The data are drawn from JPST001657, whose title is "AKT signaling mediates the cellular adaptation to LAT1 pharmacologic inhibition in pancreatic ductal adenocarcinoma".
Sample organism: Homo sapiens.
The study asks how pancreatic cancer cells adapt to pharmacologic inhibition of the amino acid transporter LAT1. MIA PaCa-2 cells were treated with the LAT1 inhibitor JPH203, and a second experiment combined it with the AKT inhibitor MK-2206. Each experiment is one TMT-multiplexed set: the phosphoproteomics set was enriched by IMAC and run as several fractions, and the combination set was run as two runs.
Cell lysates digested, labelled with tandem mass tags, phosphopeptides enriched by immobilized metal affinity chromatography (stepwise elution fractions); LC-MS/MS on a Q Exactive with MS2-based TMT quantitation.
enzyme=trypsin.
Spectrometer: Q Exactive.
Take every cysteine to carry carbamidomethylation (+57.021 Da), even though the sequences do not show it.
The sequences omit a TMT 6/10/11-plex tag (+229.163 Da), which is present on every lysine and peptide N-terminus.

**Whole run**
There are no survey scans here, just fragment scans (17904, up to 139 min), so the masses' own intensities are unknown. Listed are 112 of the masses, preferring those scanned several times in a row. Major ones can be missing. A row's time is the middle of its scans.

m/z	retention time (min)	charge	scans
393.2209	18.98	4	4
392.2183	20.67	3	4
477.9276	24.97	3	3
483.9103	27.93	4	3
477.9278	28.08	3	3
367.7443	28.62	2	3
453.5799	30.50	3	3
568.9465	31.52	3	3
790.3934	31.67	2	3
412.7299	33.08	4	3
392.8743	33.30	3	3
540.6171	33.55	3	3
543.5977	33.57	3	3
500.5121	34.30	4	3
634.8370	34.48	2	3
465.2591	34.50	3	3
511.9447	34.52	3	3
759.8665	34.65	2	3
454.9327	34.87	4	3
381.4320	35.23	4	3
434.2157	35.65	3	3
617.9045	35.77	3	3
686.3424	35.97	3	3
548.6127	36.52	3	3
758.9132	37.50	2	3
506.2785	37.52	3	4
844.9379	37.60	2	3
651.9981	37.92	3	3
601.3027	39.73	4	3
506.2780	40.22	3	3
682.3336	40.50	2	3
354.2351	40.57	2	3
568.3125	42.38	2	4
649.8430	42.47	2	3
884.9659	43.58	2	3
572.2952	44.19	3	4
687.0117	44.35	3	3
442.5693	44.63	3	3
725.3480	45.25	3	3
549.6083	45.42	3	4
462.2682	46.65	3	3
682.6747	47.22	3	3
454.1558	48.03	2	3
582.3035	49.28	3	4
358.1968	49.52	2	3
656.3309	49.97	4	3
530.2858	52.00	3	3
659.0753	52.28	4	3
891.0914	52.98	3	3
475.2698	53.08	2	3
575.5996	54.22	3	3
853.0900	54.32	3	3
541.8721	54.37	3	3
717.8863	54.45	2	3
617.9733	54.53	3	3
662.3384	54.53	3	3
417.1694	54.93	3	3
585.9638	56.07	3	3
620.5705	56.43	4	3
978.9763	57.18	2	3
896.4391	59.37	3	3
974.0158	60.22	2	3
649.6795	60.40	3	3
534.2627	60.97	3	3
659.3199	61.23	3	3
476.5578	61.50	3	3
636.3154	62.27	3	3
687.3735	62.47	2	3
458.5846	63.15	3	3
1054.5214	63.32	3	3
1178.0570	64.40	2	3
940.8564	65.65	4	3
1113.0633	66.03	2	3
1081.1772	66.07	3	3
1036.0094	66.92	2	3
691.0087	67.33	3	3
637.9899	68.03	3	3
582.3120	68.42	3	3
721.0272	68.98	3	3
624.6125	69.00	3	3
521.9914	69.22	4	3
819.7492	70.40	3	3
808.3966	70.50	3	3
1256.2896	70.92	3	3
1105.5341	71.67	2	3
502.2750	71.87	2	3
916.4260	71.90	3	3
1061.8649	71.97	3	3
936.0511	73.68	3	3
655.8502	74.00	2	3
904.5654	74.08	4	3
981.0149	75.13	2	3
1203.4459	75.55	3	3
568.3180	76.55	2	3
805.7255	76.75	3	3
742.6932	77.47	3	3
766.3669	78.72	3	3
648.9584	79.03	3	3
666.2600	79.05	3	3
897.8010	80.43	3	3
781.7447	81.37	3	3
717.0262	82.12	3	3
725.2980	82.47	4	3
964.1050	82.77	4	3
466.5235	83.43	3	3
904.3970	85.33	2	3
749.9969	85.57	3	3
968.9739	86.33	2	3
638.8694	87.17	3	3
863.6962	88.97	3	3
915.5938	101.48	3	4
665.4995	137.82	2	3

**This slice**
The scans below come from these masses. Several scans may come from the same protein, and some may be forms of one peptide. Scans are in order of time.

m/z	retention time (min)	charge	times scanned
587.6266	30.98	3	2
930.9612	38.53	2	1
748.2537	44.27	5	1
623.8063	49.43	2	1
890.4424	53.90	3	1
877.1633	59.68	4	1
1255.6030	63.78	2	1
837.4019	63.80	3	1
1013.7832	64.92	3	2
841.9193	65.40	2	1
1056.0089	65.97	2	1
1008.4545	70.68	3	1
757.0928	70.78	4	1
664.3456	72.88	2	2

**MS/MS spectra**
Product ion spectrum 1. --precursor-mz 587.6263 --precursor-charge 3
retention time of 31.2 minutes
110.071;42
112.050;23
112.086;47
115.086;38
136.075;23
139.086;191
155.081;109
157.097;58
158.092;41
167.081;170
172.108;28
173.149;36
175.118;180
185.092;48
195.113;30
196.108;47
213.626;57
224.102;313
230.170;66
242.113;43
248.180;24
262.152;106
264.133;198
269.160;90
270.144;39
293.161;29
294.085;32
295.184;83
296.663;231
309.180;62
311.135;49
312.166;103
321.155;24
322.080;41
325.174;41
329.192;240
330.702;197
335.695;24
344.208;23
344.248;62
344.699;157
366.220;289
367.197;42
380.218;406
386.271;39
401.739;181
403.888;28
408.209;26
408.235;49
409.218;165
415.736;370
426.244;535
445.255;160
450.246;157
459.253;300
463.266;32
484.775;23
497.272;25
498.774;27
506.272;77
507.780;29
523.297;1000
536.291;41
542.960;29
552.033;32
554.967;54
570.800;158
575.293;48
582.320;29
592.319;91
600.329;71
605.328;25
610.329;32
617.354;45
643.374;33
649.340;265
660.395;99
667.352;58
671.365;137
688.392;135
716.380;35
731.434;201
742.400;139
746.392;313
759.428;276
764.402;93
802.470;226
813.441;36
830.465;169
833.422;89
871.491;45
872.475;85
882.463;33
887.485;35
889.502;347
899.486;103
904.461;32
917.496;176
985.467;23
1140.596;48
Leading candidate: RGSSAAASPGS[+79.9663]PPPGR
Assignment confidence: 98%
Protein: Serine/threonine-protein kinase 32C (STK32C, Q86UX6)
Assignments: y5 523.297 | y4 426.244 | b6^2 380.218 | b7^2 415.736 | a8 889.502 | int SPG-H2O 224.102 | y8-H3PO4 746.392 | b8^2 459.253 | b6 759.428 | y7-H3PO4 649.340 | y3 329.192 | y6-H3PO4^2 296.663 | a7 802.470 | a6 731.434 | y1 175.118 | b8 917.496 | int SP-H2O 167.081 | b7 830.465 | y4-NH3 409.218 | b11-H3PO4^2 570.800 | b8-H2O^2 450.246 | b5^2 344.699 | b6-NH3 742.400 | b5-NH3 671.365 | b5 688.392 | int PG 155.081 | y5^2 262.152 | y3-NH3 312.166 | b8-H2O 899.486 | a5 660.395 | y6-H3PO4 592.319 | y9-H3PO4 833.422 | y5-NH3 506.272 | b4-NH3 600.329 | tag ion 230.170 | b4^2 309.180 | int SP-CO 157.097 | y4^2 213.626 | parent-H3PO4^3 554.967 | y4-H2O 408.235 | b11-H3PO4 1140.596 | int SP 185.092 | immonium R-NH3 112.086 | b4 617.354 | int SPG 242.113 | int PGS[+79.9663] 322.080 | b10^2 536.291 | y7-H3PO4^2 325.174 | y1-NH3 158.092 | b1 386.271 | b7-NH3 813.441 | b14-H3PO4^2 716.380 | y10-H3PO4 904.461 | int PP 195.113 | b9^2 507.780 | b9-H2O^2 498.774 | b5-H2O^2 335.695

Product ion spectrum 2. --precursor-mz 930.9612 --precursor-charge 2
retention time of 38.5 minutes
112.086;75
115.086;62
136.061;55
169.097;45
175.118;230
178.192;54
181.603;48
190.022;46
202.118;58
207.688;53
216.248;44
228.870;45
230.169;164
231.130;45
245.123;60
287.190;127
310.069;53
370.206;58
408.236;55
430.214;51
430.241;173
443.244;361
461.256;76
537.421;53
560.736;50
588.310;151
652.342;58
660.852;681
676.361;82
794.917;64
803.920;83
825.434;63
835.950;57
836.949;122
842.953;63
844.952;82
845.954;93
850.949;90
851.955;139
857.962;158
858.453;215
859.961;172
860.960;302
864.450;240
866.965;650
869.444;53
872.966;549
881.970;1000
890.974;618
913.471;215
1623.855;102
Leading candidate: GSS[+79.9663]PGPRPVEGTPASR
Assignment confidence: 85%
Other contenders: other, 15%
Protein: Chromatin assembly factor 1 subunit B (CHAF1B, Q13112)
Assignments: parent-H3PO4^2 881.970 | y13^2 660.852 | b3-H3PO4 443.244 | y1 175.118 | y9 913.471 | y4 430.241 | tag ion 230.169 | y6 588.310 | b1 287.190 | immonium R-NH3 112.086 | b15-H3PO4^2 794.917 | y2-NH3 245.123 | y13-NH3^2 652.342 | int PGPR 408.236

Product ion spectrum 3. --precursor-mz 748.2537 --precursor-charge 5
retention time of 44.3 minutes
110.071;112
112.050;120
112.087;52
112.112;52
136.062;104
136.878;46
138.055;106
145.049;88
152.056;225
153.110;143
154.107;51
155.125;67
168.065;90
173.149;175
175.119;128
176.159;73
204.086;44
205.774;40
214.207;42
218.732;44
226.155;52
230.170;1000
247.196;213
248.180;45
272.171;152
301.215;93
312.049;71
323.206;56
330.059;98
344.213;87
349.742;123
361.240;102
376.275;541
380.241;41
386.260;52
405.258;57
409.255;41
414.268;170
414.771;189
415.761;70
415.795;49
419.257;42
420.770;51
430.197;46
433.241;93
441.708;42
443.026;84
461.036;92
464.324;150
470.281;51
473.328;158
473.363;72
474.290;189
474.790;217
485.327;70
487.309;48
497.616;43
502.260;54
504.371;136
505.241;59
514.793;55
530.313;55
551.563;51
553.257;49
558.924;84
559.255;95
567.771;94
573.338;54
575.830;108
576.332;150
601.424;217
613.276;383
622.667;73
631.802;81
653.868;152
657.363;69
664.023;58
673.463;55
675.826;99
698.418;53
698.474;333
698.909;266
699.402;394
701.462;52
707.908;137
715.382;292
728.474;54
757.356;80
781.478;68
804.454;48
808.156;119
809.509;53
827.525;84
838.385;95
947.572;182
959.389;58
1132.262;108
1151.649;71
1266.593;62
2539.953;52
Leading candidate: no confident match

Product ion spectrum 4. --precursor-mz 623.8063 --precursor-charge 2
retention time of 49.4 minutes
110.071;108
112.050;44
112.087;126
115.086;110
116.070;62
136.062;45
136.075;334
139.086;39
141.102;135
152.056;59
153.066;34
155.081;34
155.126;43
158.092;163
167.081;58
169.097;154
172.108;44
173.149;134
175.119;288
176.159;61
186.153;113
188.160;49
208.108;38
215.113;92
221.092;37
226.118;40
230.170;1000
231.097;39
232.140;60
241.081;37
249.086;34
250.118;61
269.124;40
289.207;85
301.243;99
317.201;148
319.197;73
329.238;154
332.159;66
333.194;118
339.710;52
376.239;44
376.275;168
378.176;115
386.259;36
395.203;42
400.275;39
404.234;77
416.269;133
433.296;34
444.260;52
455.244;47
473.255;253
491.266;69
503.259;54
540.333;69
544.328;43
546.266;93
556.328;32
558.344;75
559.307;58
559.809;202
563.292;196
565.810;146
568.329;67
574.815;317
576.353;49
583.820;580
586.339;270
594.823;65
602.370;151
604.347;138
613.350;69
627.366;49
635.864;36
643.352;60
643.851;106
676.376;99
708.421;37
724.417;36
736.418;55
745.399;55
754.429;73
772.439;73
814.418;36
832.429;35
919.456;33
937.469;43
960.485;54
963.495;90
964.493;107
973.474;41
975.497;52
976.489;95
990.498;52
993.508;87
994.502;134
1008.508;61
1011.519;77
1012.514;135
Leading candidate: SSS[+79.9663]LPAYGR
Assignment confidence: 99%
Protein: Dematin (DMTN, Q08495)
Assignments: tag ion 230.170 | immonium Y 136.075 | parent-H3PO4^2 574.815 | y1 175.119 | b4-H3PO4 586.339 | b3-H3PO4 473.255 | y5 563.292 | y1-NH3 158.092 | b1 317.201 | immonium R-NH3 112.087 | y3-NH3 378.176 | y6 676.376 | y5-NH3 546.266 | y2-NH3 215.113 | a1 289.207 | b2 404.234 | b6-H3PO4 754.429 | int PAY 332.159 | y2 232.140 | y7-H3PO4 745.399 | a2 376.239 | y3 395.203 | y8-H3PO4 832.429

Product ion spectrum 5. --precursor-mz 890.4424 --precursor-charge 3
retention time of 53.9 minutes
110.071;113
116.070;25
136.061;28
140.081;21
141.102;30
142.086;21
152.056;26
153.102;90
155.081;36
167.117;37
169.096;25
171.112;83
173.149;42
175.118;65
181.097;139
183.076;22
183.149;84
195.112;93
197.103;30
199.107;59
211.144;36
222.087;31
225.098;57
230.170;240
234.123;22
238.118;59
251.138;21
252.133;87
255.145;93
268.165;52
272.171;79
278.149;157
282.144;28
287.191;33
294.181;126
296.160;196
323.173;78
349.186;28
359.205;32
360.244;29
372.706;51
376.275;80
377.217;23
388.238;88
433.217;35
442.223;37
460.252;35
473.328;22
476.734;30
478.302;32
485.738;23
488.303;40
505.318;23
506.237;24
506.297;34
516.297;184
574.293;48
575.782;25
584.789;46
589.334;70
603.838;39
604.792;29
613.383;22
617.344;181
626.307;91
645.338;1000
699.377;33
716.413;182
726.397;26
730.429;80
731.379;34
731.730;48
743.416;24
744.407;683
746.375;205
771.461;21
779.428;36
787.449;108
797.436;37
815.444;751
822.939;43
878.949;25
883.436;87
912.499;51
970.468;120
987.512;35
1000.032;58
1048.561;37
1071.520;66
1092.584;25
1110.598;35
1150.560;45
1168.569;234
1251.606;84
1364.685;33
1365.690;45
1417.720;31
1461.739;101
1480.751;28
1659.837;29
Leading candidate: GTQEVAPPTPLT[+79.9663]PTSHTANTSPR
Assignment confidence: 99%
Protein: Casein kinase I isoform delta (CSNK1D, P48730)
Assignments: b4 645.338 | b6 815.444 | b5 744.407 | tag ion 230.170 | y11 1168.569 | y7 746.375 | int PPT 296.160 | b3 516.297 | a5 716.413 | a4 617.344 | int PPT-H2O 278.149 | int PT-H2O 181.097 | y9 970.468 | immonium H 110.071 | a6 787.449 | y14-H3PO4 1461.739 | y2-NH3 255.145 | int PP 195.112 | y12-H3PO4^2 626.307 | b2 388.238 | y8 883.436 | int PL-CO 183.149 | y12-H3PO4 1251.606 | int VA 171.112 | y2 272.171 | y6^2 323.173 | y10 1071.520 | y1 175.118 | int PT 199.107 | int SH 225.098 | int VAP 268.165 | b7 912.499 | y5 574.293 | y11^2 584.789 | y13-H3PO4+i 1365.690 | y11-H2O 1150.560 | a3 488.303 | y8^2 442.223 | int PP-CO 167.117 | b6-H2O 797.436 | int PL 211.144 | y8-H2O^2 433.217 | b9 1110.598 | y4 460.252 | int PPTPL 506.297 | y14-H3PO4^2 731.379 | y13-H3PO4 1364.685 | b1 287.191 | y3 359.205 | int SH-CO 197.103 | y9-H2O^2 476.734 | int AP-CO 141.102 | y16-H3PO4 1659.837 | a2 360.244 | b5-H2O 726.397 | int AP 169.096 | b9-H2O 1092.584 | y11-H2O^2 575.782 | y17-H3PO4^2 878.949 | y9^2 485.738

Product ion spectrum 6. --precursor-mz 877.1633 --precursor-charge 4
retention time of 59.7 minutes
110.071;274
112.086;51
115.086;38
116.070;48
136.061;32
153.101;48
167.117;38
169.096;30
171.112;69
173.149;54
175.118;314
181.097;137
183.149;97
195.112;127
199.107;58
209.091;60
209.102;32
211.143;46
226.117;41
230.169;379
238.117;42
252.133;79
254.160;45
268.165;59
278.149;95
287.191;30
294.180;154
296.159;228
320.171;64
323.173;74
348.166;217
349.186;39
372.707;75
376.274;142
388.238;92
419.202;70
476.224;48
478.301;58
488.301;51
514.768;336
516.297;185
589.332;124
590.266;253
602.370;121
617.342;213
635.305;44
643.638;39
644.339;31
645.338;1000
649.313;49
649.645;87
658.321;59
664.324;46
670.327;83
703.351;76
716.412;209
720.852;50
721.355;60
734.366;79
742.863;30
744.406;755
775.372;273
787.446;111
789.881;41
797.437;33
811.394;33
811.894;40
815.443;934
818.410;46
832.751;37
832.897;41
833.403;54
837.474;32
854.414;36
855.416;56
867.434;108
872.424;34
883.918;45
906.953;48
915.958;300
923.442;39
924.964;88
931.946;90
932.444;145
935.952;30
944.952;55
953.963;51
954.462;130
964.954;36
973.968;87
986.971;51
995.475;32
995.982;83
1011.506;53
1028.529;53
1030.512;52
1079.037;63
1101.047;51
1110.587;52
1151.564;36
Against scan 5, this peptide measures about 836.32 Da heavier. Recurring here: scan 5's b1, b2, b3, b4, b5, b6, b9 and y1.
Leading candidate: GTQEVAPPTPLT[+79.9663]PTSHTANTS[+79.9663]PRPVSGMER
Assignment confidence: 50%
Other contenders: GTQEVAPPTPLT[+79.9663]PTSHT[+79.9663]ANTSPRPVSGMER, 15%; GTQEVAPPT[+79.9663]PLTPTSHTANTS[+79.9663]PRPVSGMER, 10%; other, 25%
Localization is not certain.
Protein: Casein kinase I isoform delta (CSNK1D, P48730), if the peptide is right
Assignments, assuming the first: b4 645.338 | b6 815.443 | b5 744.406 | tag ion 230.169 | y9^2 514.768 | y1 175.118 | immonium H 110.071 | y7 775.372 | int PPT 296.159 | a4 617.342 | a5 716.412 | b3 516.297 | int PT-H2O 181.097 | int PP 195.112 | a6 787.446 | int PL-CO 183.149 | int PPT-H2O 278.149 | b2 388.238 | int VA 171.112 | int VAP 268.165 | int PT 199.107 | y9-NH3 1011.506 | y9 1028.529 | b9 1110.587 | b16-NH3^2 953.963 | a3 488.301 | immonium R-NH3 112.086 | int PL 211.143 | int PR 254.160 | y15-H3PO4^2+i 811.894 | int PP-CO 167.117 | y15-H3PO4^2 811.394 | b6-H2O 797.437 | y14-H3PO4^2 742.863 | int AP 169.096 | b1 287.191

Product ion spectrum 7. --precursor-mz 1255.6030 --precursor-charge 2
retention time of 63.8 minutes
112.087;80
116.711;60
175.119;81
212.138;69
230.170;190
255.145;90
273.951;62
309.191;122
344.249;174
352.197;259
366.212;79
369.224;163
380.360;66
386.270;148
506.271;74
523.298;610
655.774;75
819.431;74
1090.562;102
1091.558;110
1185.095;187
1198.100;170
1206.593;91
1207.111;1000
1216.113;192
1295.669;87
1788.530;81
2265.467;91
Leading candidate: RYWEEETVPTTAGAS[+79.9663]PGPPR
Assignment confidence: 75%
Other contenders: RYWEEETVPTT[+79.9663]AGASPGPPR, 5%; RYWEEETVPT[+79.9663]TAGASPGPPR, 5%
Localization is not certain.
Protein: WD repeat-containing protein 46 (WDR46, O15213)
Assignments, assuming the first: y5 523.298 | y3-NH3 352.197 | tag ion 230.170 | y3 369.224 | b1 386.270 | y12-H3PO4+i 1091.558 | y12-H3PO4 1090.562 | parent-H3PO4^2 1206.593 | y2-NH3 255.145 | y1 175.119 | immonium R-NH3 112.087 | y5-NH3 506.271

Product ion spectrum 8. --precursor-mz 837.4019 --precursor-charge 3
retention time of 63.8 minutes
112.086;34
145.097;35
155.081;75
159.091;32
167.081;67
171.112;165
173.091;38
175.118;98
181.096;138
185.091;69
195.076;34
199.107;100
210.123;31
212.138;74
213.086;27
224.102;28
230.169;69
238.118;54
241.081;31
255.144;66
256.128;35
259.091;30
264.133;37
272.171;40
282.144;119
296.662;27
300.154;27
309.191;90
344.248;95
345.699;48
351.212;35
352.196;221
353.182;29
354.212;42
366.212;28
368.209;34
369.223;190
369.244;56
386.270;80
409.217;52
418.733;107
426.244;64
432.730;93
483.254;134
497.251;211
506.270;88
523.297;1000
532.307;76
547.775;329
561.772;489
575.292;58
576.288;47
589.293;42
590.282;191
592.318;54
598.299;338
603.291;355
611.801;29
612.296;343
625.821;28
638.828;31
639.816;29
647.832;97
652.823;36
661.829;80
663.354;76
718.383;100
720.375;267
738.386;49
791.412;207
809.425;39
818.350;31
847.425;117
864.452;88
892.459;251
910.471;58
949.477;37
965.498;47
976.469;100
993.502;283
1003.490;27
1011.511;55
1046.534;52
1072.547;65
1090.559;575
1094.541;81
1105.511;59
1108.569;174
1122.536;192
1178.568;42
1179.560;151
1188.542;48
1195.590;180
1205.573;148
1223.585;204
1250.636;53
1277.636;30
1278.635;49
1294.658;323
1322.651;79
Leading candidate: RYWEEETVPTTAGAS[+79.9663]PGPPR
Assignment confidence: 99%
Protein: WD repeat-containing protein 46 (WDR46, O15213)
Assignments: y5 523.297 | y12-H3PO4 1090.559 | b6^2 561.772 | b7-H2O^2 603.291 | b7^2 612.296 | a8 1294.658 | b5 993.502 | y8-H3PO4 720.375 | y10-H3PO4 892.459 | y3-NH3 352.196 | b5^2 497.251 | y9-H3PO4 791.412 | b7 1223.585 | b6 1122.536 | y3 369.223 | a7 1195.590 | int PT-CO 171.112 | b7-H2O 1205.573 | int PT-H2O 181.096 | int PTT-H2O 282.144 | b4-NH3 847.425 | int PT 199.107 | b3-NH3 718.383 | b5-NH3 976.469 | y1 175.118 | b4^2 432.730 | y5-NH3 506.270 | b4 864.452 | a6 1094.541 | b1 386.270 | b8^2 661.829 | b8 1322.651 | y7-H3PO4 663.354 | b2-NH3 532.307 | int PG 155.081 | tag ion 230.169 | y2-NH3 255.144 | y4 426.244 | b6-NH3 1105.511 | y6-H3PO4 592.318 | y4-NH3 409.217 | y12 1188.542 | a5 965.498 | y2 272.171 | int TA 173.091 | b8-H2O^2 652.823 | y3-H2O 351.212 | int TA-CO 145.097 | b3^2 368.209 | immonium R-NH3 112.086 | immonium W 159.091 | int EE-H2O 241.081 | y8 818.350 | int EE 259.091 | int PTT 300.154 | y6-H3PO4^2 296.662

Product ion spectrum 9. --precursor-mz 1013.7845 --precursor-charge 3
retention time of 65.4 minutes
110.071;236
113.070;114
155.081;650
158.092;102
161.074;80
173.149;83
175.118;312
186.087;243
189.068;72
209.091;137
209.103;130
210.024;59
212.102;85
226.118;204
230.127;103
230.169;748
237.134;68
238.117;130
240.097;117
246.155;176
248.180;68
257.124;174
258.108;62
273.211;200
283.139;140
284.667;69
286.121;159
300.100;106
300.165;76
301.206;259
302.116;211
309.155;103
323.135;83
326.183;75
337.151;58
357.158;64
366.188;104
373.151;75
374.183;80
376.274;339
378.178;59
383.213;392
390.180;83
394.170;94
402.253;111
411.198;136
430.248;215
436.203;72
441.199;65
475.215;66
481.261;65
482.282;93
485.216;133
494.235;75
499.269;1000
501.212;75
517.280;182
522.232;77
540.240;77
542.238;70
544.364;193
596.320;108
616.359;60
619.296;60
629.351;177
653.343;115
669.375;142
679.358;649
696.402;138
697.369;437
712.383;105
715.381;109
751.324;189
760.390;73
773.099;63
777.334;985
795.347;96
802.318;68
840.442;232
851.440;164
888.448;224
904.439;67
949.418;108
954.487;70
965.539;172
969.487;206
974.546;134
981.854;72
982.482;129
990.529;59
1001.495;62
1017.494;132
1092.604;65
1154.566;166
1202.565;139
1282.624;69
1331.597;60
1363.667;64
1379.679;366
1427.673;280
Leading candidate: AESPT[+79.9663]PGMAQGM[+15.9949]EPGAGQEGAMFVHAR
Assignment confidence: 85%
Other contenders: AES[+79.9663]PTPGM[+15.9949]AQGMEPGAGQEGAMFVHAR, 10%
Localization is not certain.
Protein: Vacuolar fusion protein MON1 homolog A (MON1A, Q86VX9)
Assignments, assuming the first: b3-H2O 499.269 | b5-H2O 777.334 | tag ion 230.169 | b5-H3PO4 697.369 | y3 383.213 | y1 175.118 | y14 1427.673 | b1 301.206 | int GAG 186.087 | immonium H 110.071 | y8 888.448 | b2 430.248 | int PGA 226.118 | a1 273.211 | b3 517.280 | y5 629.351 | y2 246.155 | int AQG 257.124 | b7-H3PO4 851.440 | int PGM 286.121 | int PGAG 283.139 | y11 1202.565 | int PGAGQ 411.198 | int PGMAQ 485.216 | y9 1017.494 | b8-H3PO4 982.482 | int EGA-H2O 240.097 | a2 402.253 | b4-H2O 596.320 | b7 949.418 | y3-NH3 366.188 | y1-NH3 158.092 | b5 795.347 | y4 482.282 | int PGAGQE 540.240 | y6 760.390 | int PGMAQG 542.238 | int PGMA 357.158 | int EGA 258.108

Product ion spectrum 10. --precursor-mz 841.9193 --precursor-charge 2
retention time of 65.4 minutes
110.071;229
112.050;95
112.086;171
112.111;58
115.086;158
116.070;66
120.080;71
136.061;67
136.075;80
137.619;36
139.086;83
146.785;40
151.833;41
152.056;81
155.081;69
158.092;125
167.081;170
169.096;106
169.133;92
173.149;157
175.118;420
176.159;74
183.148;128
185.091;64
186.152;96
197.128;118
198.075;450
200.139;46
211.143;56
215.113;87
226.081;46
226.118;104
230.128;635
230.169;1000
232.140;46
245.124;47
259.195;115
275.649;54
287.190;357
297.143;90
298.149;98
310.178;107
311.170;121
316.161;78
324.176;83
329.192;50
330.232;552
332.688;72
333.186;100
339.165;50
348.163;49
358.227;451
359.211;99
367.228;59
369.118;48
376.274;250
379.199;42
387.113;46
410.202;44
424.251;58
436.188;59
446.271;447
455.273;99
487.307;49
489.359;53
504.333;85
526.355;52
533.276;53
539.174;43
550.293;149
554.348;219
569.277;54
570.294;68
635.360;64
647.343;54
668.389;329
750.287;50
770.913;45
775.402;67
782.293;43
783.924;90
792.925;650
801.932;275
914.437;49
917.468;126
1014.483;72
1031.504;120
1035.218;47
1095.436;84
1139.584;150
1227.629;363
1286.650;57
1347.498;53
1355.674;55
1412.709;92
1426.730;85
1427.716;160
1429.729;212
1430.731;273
Leading candidate: GAPVNIS[+79.9663]SSDLTGR
Assignment confidence: 45%
Other contenders: GAPVNISS[+79.9663]SDLTGR, 35%; GAPVNISSS[+79.9663]DLTGR, 20%
Localization is not certain.
Protein: Casein kinase I isoform delta (CSNK1D, P48730)
Assignments, assuming the first: tag ion 230.169 | parent-H3PO4^2 792.925 | a2 330.232 | b2 358.227 | y4 446.271 | y1 175.118 | y12-H3PO4 1227.629 | b1 287.190 | b5 668.389 | b4 554.348 | immonium R-NH3 112.086 | b10-H3PO4 1139.584 | y9-H3PO4 917.468 | y1-NH3 158.092 | int PVN 311.170 | y10-H3PO4 1031.504 | a1 259.195 | y3 333.186 | y2-NH3 215.113 | y3-NH3 316.161 | int PVNI 424.251 | a4 526.355 | y2 232.140

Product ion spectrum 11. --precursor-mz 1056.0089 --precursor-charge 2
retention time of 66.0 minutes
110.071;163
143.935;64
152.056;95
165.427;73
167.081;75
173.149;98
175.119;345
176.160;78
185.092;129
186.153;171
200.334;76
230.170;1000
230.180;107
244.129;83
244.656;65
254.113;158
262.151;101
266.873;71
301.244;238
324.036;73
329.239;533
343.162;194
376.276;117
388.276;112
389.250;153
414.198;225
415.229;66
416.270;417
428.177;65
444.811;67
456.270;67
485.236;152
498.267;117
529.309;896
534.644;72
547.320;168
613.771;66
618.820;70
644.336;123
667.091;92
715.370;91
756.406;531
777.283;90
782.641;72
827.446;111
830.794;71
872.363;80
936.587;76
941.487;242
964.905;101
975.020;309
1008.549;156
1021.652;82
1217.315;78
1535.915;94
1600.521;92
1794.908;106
Leading candidate: VSPQDANPLM[+15.9949]AN[+0.9840]GT[+79.9663]LTR
Assignment confidence: 90%
Protein: Catenin delta-1 (CTNND1, O60716)
Assignments: tag ion 230.170 | y5-H3PO4 529.309 | b1 329.239 | b5 756.406 | b2 416.270 | y1 175.119 | b7 941.487 | a1 301.244 | y3 389.250 | int SP 185.092 | y6-H3PO4 644.336 | a2 388.276 | b6 827.446 | y7-H3PO4 715.370 | int SP-H2O 167.081 | int SPQD 428.177

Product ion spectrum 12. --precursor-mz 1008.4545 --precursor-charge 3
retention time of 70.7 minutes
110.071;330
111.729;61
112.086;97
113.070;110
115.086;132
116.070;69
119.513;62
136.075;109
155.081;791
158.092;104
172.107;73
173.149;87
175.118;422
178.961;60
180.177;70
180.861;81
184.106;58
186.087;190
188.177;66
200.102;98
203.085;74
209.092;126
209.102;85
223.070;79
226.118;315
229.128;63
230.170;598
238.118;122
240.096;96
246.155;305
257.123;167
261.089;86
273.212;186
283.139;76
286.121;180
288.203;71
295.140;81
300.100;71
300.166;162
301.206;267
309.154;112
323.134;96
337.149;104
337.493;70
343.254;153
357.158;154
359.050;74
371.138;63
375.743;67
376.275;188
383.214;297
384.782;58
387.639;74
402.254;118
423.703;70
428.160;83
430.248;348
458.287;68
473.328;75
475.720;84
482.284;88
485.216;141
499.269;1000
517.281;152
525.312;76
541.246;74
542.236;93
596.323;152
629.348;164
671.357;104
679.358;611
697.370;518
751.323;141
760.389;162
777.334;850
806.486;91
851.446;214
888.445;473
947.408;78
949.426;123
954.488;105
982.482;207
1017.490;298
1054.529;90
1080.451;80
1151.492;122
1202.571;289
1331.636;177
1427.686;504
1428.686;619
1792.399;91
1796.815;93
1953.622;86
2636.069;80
Compared with scan 9, the neutral mass is about 15.99 Da lighter. Recurring here: that scan's y3, y4, y5, y6, y8, y9, y11 and y14.
Leading candidate: AES[+79.9663]PTPGMAQGMEPGAGQEGAMFVHAR
Assignment confidence: 50%
Other contenders: AESPT[+79.9663]PGMAQGMEPGAGQEGAMFVHAR, 45%
Localization is not certain.
Protein: Vacuolar fusion protein MON1 homolog A (MON1A, Q86VX9)
Assignments, assuming the first: b3-H3PO4 499.269 | b5-H2O 777.334 | int PG 155.081 | y14+i 1428.686 | tag ion 230.170 | b5-H3PO4 697.370 | y14 1427.686 | y8 888.445 | y1 175.118 | b2 430.248 | immonium H 110.071 | int PGA 226.118 | y2 246.155 | y9 1017.490 | y3 383.214 | y11 1202.571 | b1 301.206 | b7-H3PO4 851.446 | b8-H3PO4 982.482 | int QG 186.087 | a1 273.212 | int PGM 286.121 | int AQG 257.123 | y5 629.348 | y6 760.389 | int PGMA 357.158 | b4-H3PO4 596.323 | int PGMAQ 485.216 | b7 949.426 | b9 1151.492 | a2 402.254 | y1-NH3 158.092 | int AQ 200.102 | immonium R-NH3 112.086 | int PGMAQG 542.236 | y4 482.284 | int ME 261.089 | int HA 209.102 | b8 1080.451 | int PGAG 283.139 | int MA 203.085 | int AQ-CO 172.107 | y2-NH3 229.128

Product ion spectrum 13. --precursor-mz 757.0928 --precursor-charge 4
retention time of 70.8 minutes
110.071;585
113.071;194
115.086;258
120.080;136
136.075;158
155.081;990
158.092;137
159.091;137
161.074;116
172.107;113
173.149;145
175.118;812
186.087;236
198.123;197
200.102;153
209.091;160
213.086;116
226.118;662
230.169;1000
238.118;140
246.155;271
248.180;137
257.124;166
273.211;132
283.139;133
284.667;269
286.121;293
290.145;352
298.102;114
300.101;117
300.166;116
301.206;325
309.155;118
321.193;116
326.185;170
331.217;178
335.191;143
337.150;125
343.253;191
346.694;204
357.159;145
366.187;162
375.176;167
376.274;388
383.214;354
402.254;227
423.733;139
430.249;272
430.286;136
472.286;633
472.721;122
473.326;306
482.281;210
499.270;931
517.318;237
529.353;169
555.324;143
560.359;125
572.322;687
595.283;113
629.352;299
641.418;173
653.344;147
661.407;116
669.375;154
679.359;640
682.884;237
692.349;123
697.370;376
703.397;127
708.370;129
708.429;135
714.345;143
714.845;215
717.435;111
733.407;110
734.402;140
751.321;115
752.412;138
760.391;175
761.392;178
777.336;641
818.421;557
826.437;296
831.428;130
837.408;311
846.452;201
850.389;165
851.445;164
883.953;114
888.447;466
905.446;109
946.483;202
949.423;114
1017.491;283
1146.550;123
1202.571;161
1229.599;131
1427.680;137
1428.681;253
Leading candidate: AES[+79.9663]PTPGMAQGMEPGAGQEGAMFVHAR selected as M+2
Assignment confidence: 95%
Protein: Vacuolar fusion protein MON1 homolog A (MON1A, Q86VX9)
Assignments: tag ion 230.169 | b3-H3PO4 499.270 | y1 175.118 | int PGA 226.118 | b5-H2O 777.336 | immonium H 110.071 | y8 888.447 | b5-H3PO4 697.370 | y3 383.214 | b1 301.206 | y5 629.352 | int PGM 286.121 | y9 1017.491 | b2 430.249 | y2 246.155 | y14+i 1428.681 | int GAG 186.087 | a2 402.254 | y14^2+i 714.845 | y4 482.281 | y6+i 761.392 | y6 760.391 | int AQG 257.124 | b7-H3PO4 851.445 | y3-NH3 366.187 | y11 1202.571 | int PGMA 357.159 | y14^2 714.345 | y14 1427.680 | y1-NH3 158.092 | immonium F 120.080 | int PGAG 283.139 | a1 273.211 | y7 831.428 | b7 949.423

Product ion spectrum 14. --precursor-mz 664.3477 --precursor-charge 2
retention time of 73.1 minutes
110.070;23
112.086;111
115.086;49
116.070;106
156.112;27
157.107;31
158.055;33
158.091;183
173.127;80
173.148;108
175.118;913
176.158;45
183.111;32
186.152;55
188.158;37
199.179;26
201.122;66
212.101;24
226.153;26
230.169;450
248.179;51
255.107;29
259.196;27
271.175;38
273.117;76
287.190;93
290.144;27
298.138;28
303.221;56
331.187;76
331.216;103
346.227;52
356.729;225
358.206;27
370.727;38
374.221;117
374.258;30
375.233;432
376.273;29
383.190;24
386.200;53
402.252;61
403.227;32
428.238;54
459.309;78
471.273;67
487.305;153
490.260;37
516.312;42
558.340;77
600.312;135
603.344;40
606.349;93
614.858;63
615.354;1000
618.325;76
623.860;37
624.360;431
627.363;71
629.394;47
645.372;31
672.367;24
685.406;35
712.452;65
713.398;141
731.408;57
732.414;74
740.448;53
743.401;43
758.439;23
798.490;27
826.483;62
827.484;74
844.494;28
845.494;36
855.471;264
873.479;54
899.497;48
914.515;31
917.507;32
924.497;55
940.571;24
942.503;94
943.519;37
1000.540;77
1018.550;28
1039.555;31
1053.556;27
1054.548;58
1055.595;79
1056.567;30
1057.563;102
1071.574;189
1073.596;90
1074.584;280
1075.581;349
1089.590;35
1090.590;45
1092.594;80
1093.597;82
Leading candidate: GSLAS[+79.9663]LDSLR
Assignment confidence: 99%
Protein: Catenin delta-1 (CTNND1, O60716)
Assignments: parent-H3PO4^2 615.354 | y1 175.118 | tag ion 230.169 | y3 375.233 | b7-H3PO4 855.471 | y1-NH3 158.091 | b3 487.305 | b2 374.221 | immonium R-NH3 112.086 | b8-H3PO4 942.503 | b1 287.190 | int SL-CO 173.127 | b9-H3PO4 1055.595 | a3 459.309 | b4 558.340 | b5-H3PO4 627.363 | int SL 201.122 | b6-H3PO4 740.448 | a2 346.227 | y7-H3PO4 743.401 | y5 603.344 | y2-NH3 271.175 | y4 490.260 | y9-H3PO4 943.519 | int SL-H2O 183.111 | y1-H2O 157.107 | y3-NH3 358.206 | a1 259.196 | y6-H3PO4 672.367

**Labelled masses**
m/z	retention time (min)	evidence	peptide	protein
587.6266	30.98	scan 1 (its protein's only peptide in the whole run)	RGSSAAASPGS[+79.9663]PPPGR	STK32C (rests on one peptide)
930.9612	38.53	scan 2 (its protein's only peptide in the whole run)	GSS[+79.9663]PGPRPVEGTPASR	CHAF1B (rests on one peptide)
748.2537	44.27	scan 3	unknown	-
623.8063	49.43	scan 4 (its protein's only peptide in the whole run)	SSS[+79.9663]LPAYGR	DMTN (rests on one peptide)
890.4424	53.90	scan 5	GTQEVAPPTPLT[+79.9663]PTSHTANTSPR	CSNK1D
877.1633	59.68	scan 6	GTQEVAPPTPLT[+79.9663]PTSHTANTS[+79.9663]PRPVSGMER (uncertain)	CSNK1D, if the peptide is right
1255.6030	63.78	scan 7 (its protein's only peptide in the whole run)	RYWEEETVPTTAGAS[+79.9663]PGPPR (site uncertain)	WDR46 (rests on one peptide)
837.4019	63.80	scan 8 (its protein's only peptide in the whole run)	RYWEEETVPTTAGAS[+79.9663]PGPPR	WDR46 (rests on one peptide)
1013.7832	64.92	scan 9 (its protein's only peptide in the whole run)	AESPT[+79.9663]PGMAQGM[+15.9949]EPGAGQEGAMFVHAR (site uncertain)	MON1A (rests on one peptide)
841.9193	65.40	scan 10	GAPVNIS[+79.9663]SSDLTGR (site uncertain)	CSNK1D
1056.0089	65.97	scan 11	VSPQDANPLM[+15.9949]AN[+0.9840]GT[+79.9663]LTR	CTNND1
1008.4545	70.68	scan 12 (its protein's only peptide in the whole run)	AES[+79.9663]PTPGMAQGMEPGAGQEGAMFVHAR (site uncertain)	MON1A (rests on one peptide)
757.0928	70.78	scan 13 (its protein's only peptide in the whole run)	AES[+79.9663]PTPGMAQGMEPGAGQEGAMFVHAR selected as M+2	MON1A (rests on one peptide)
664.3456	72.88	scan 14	GSLAS[+79.9663]LDSLR	CTNND1

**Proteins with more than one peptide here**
- Scans 5 and 10: 2 peptides of Casein kinase I isoform delta (CSNK1D, P48730). These scans cover residues 336-358 and 376-389 of its 415 residues. Scan 6 may belong here too.
- Scans 11 and 14: 2 peptides of Catenin delta-1 (CTNND1, O60716). These scans cover residues 46-62 and 345-354 of its 968 residues.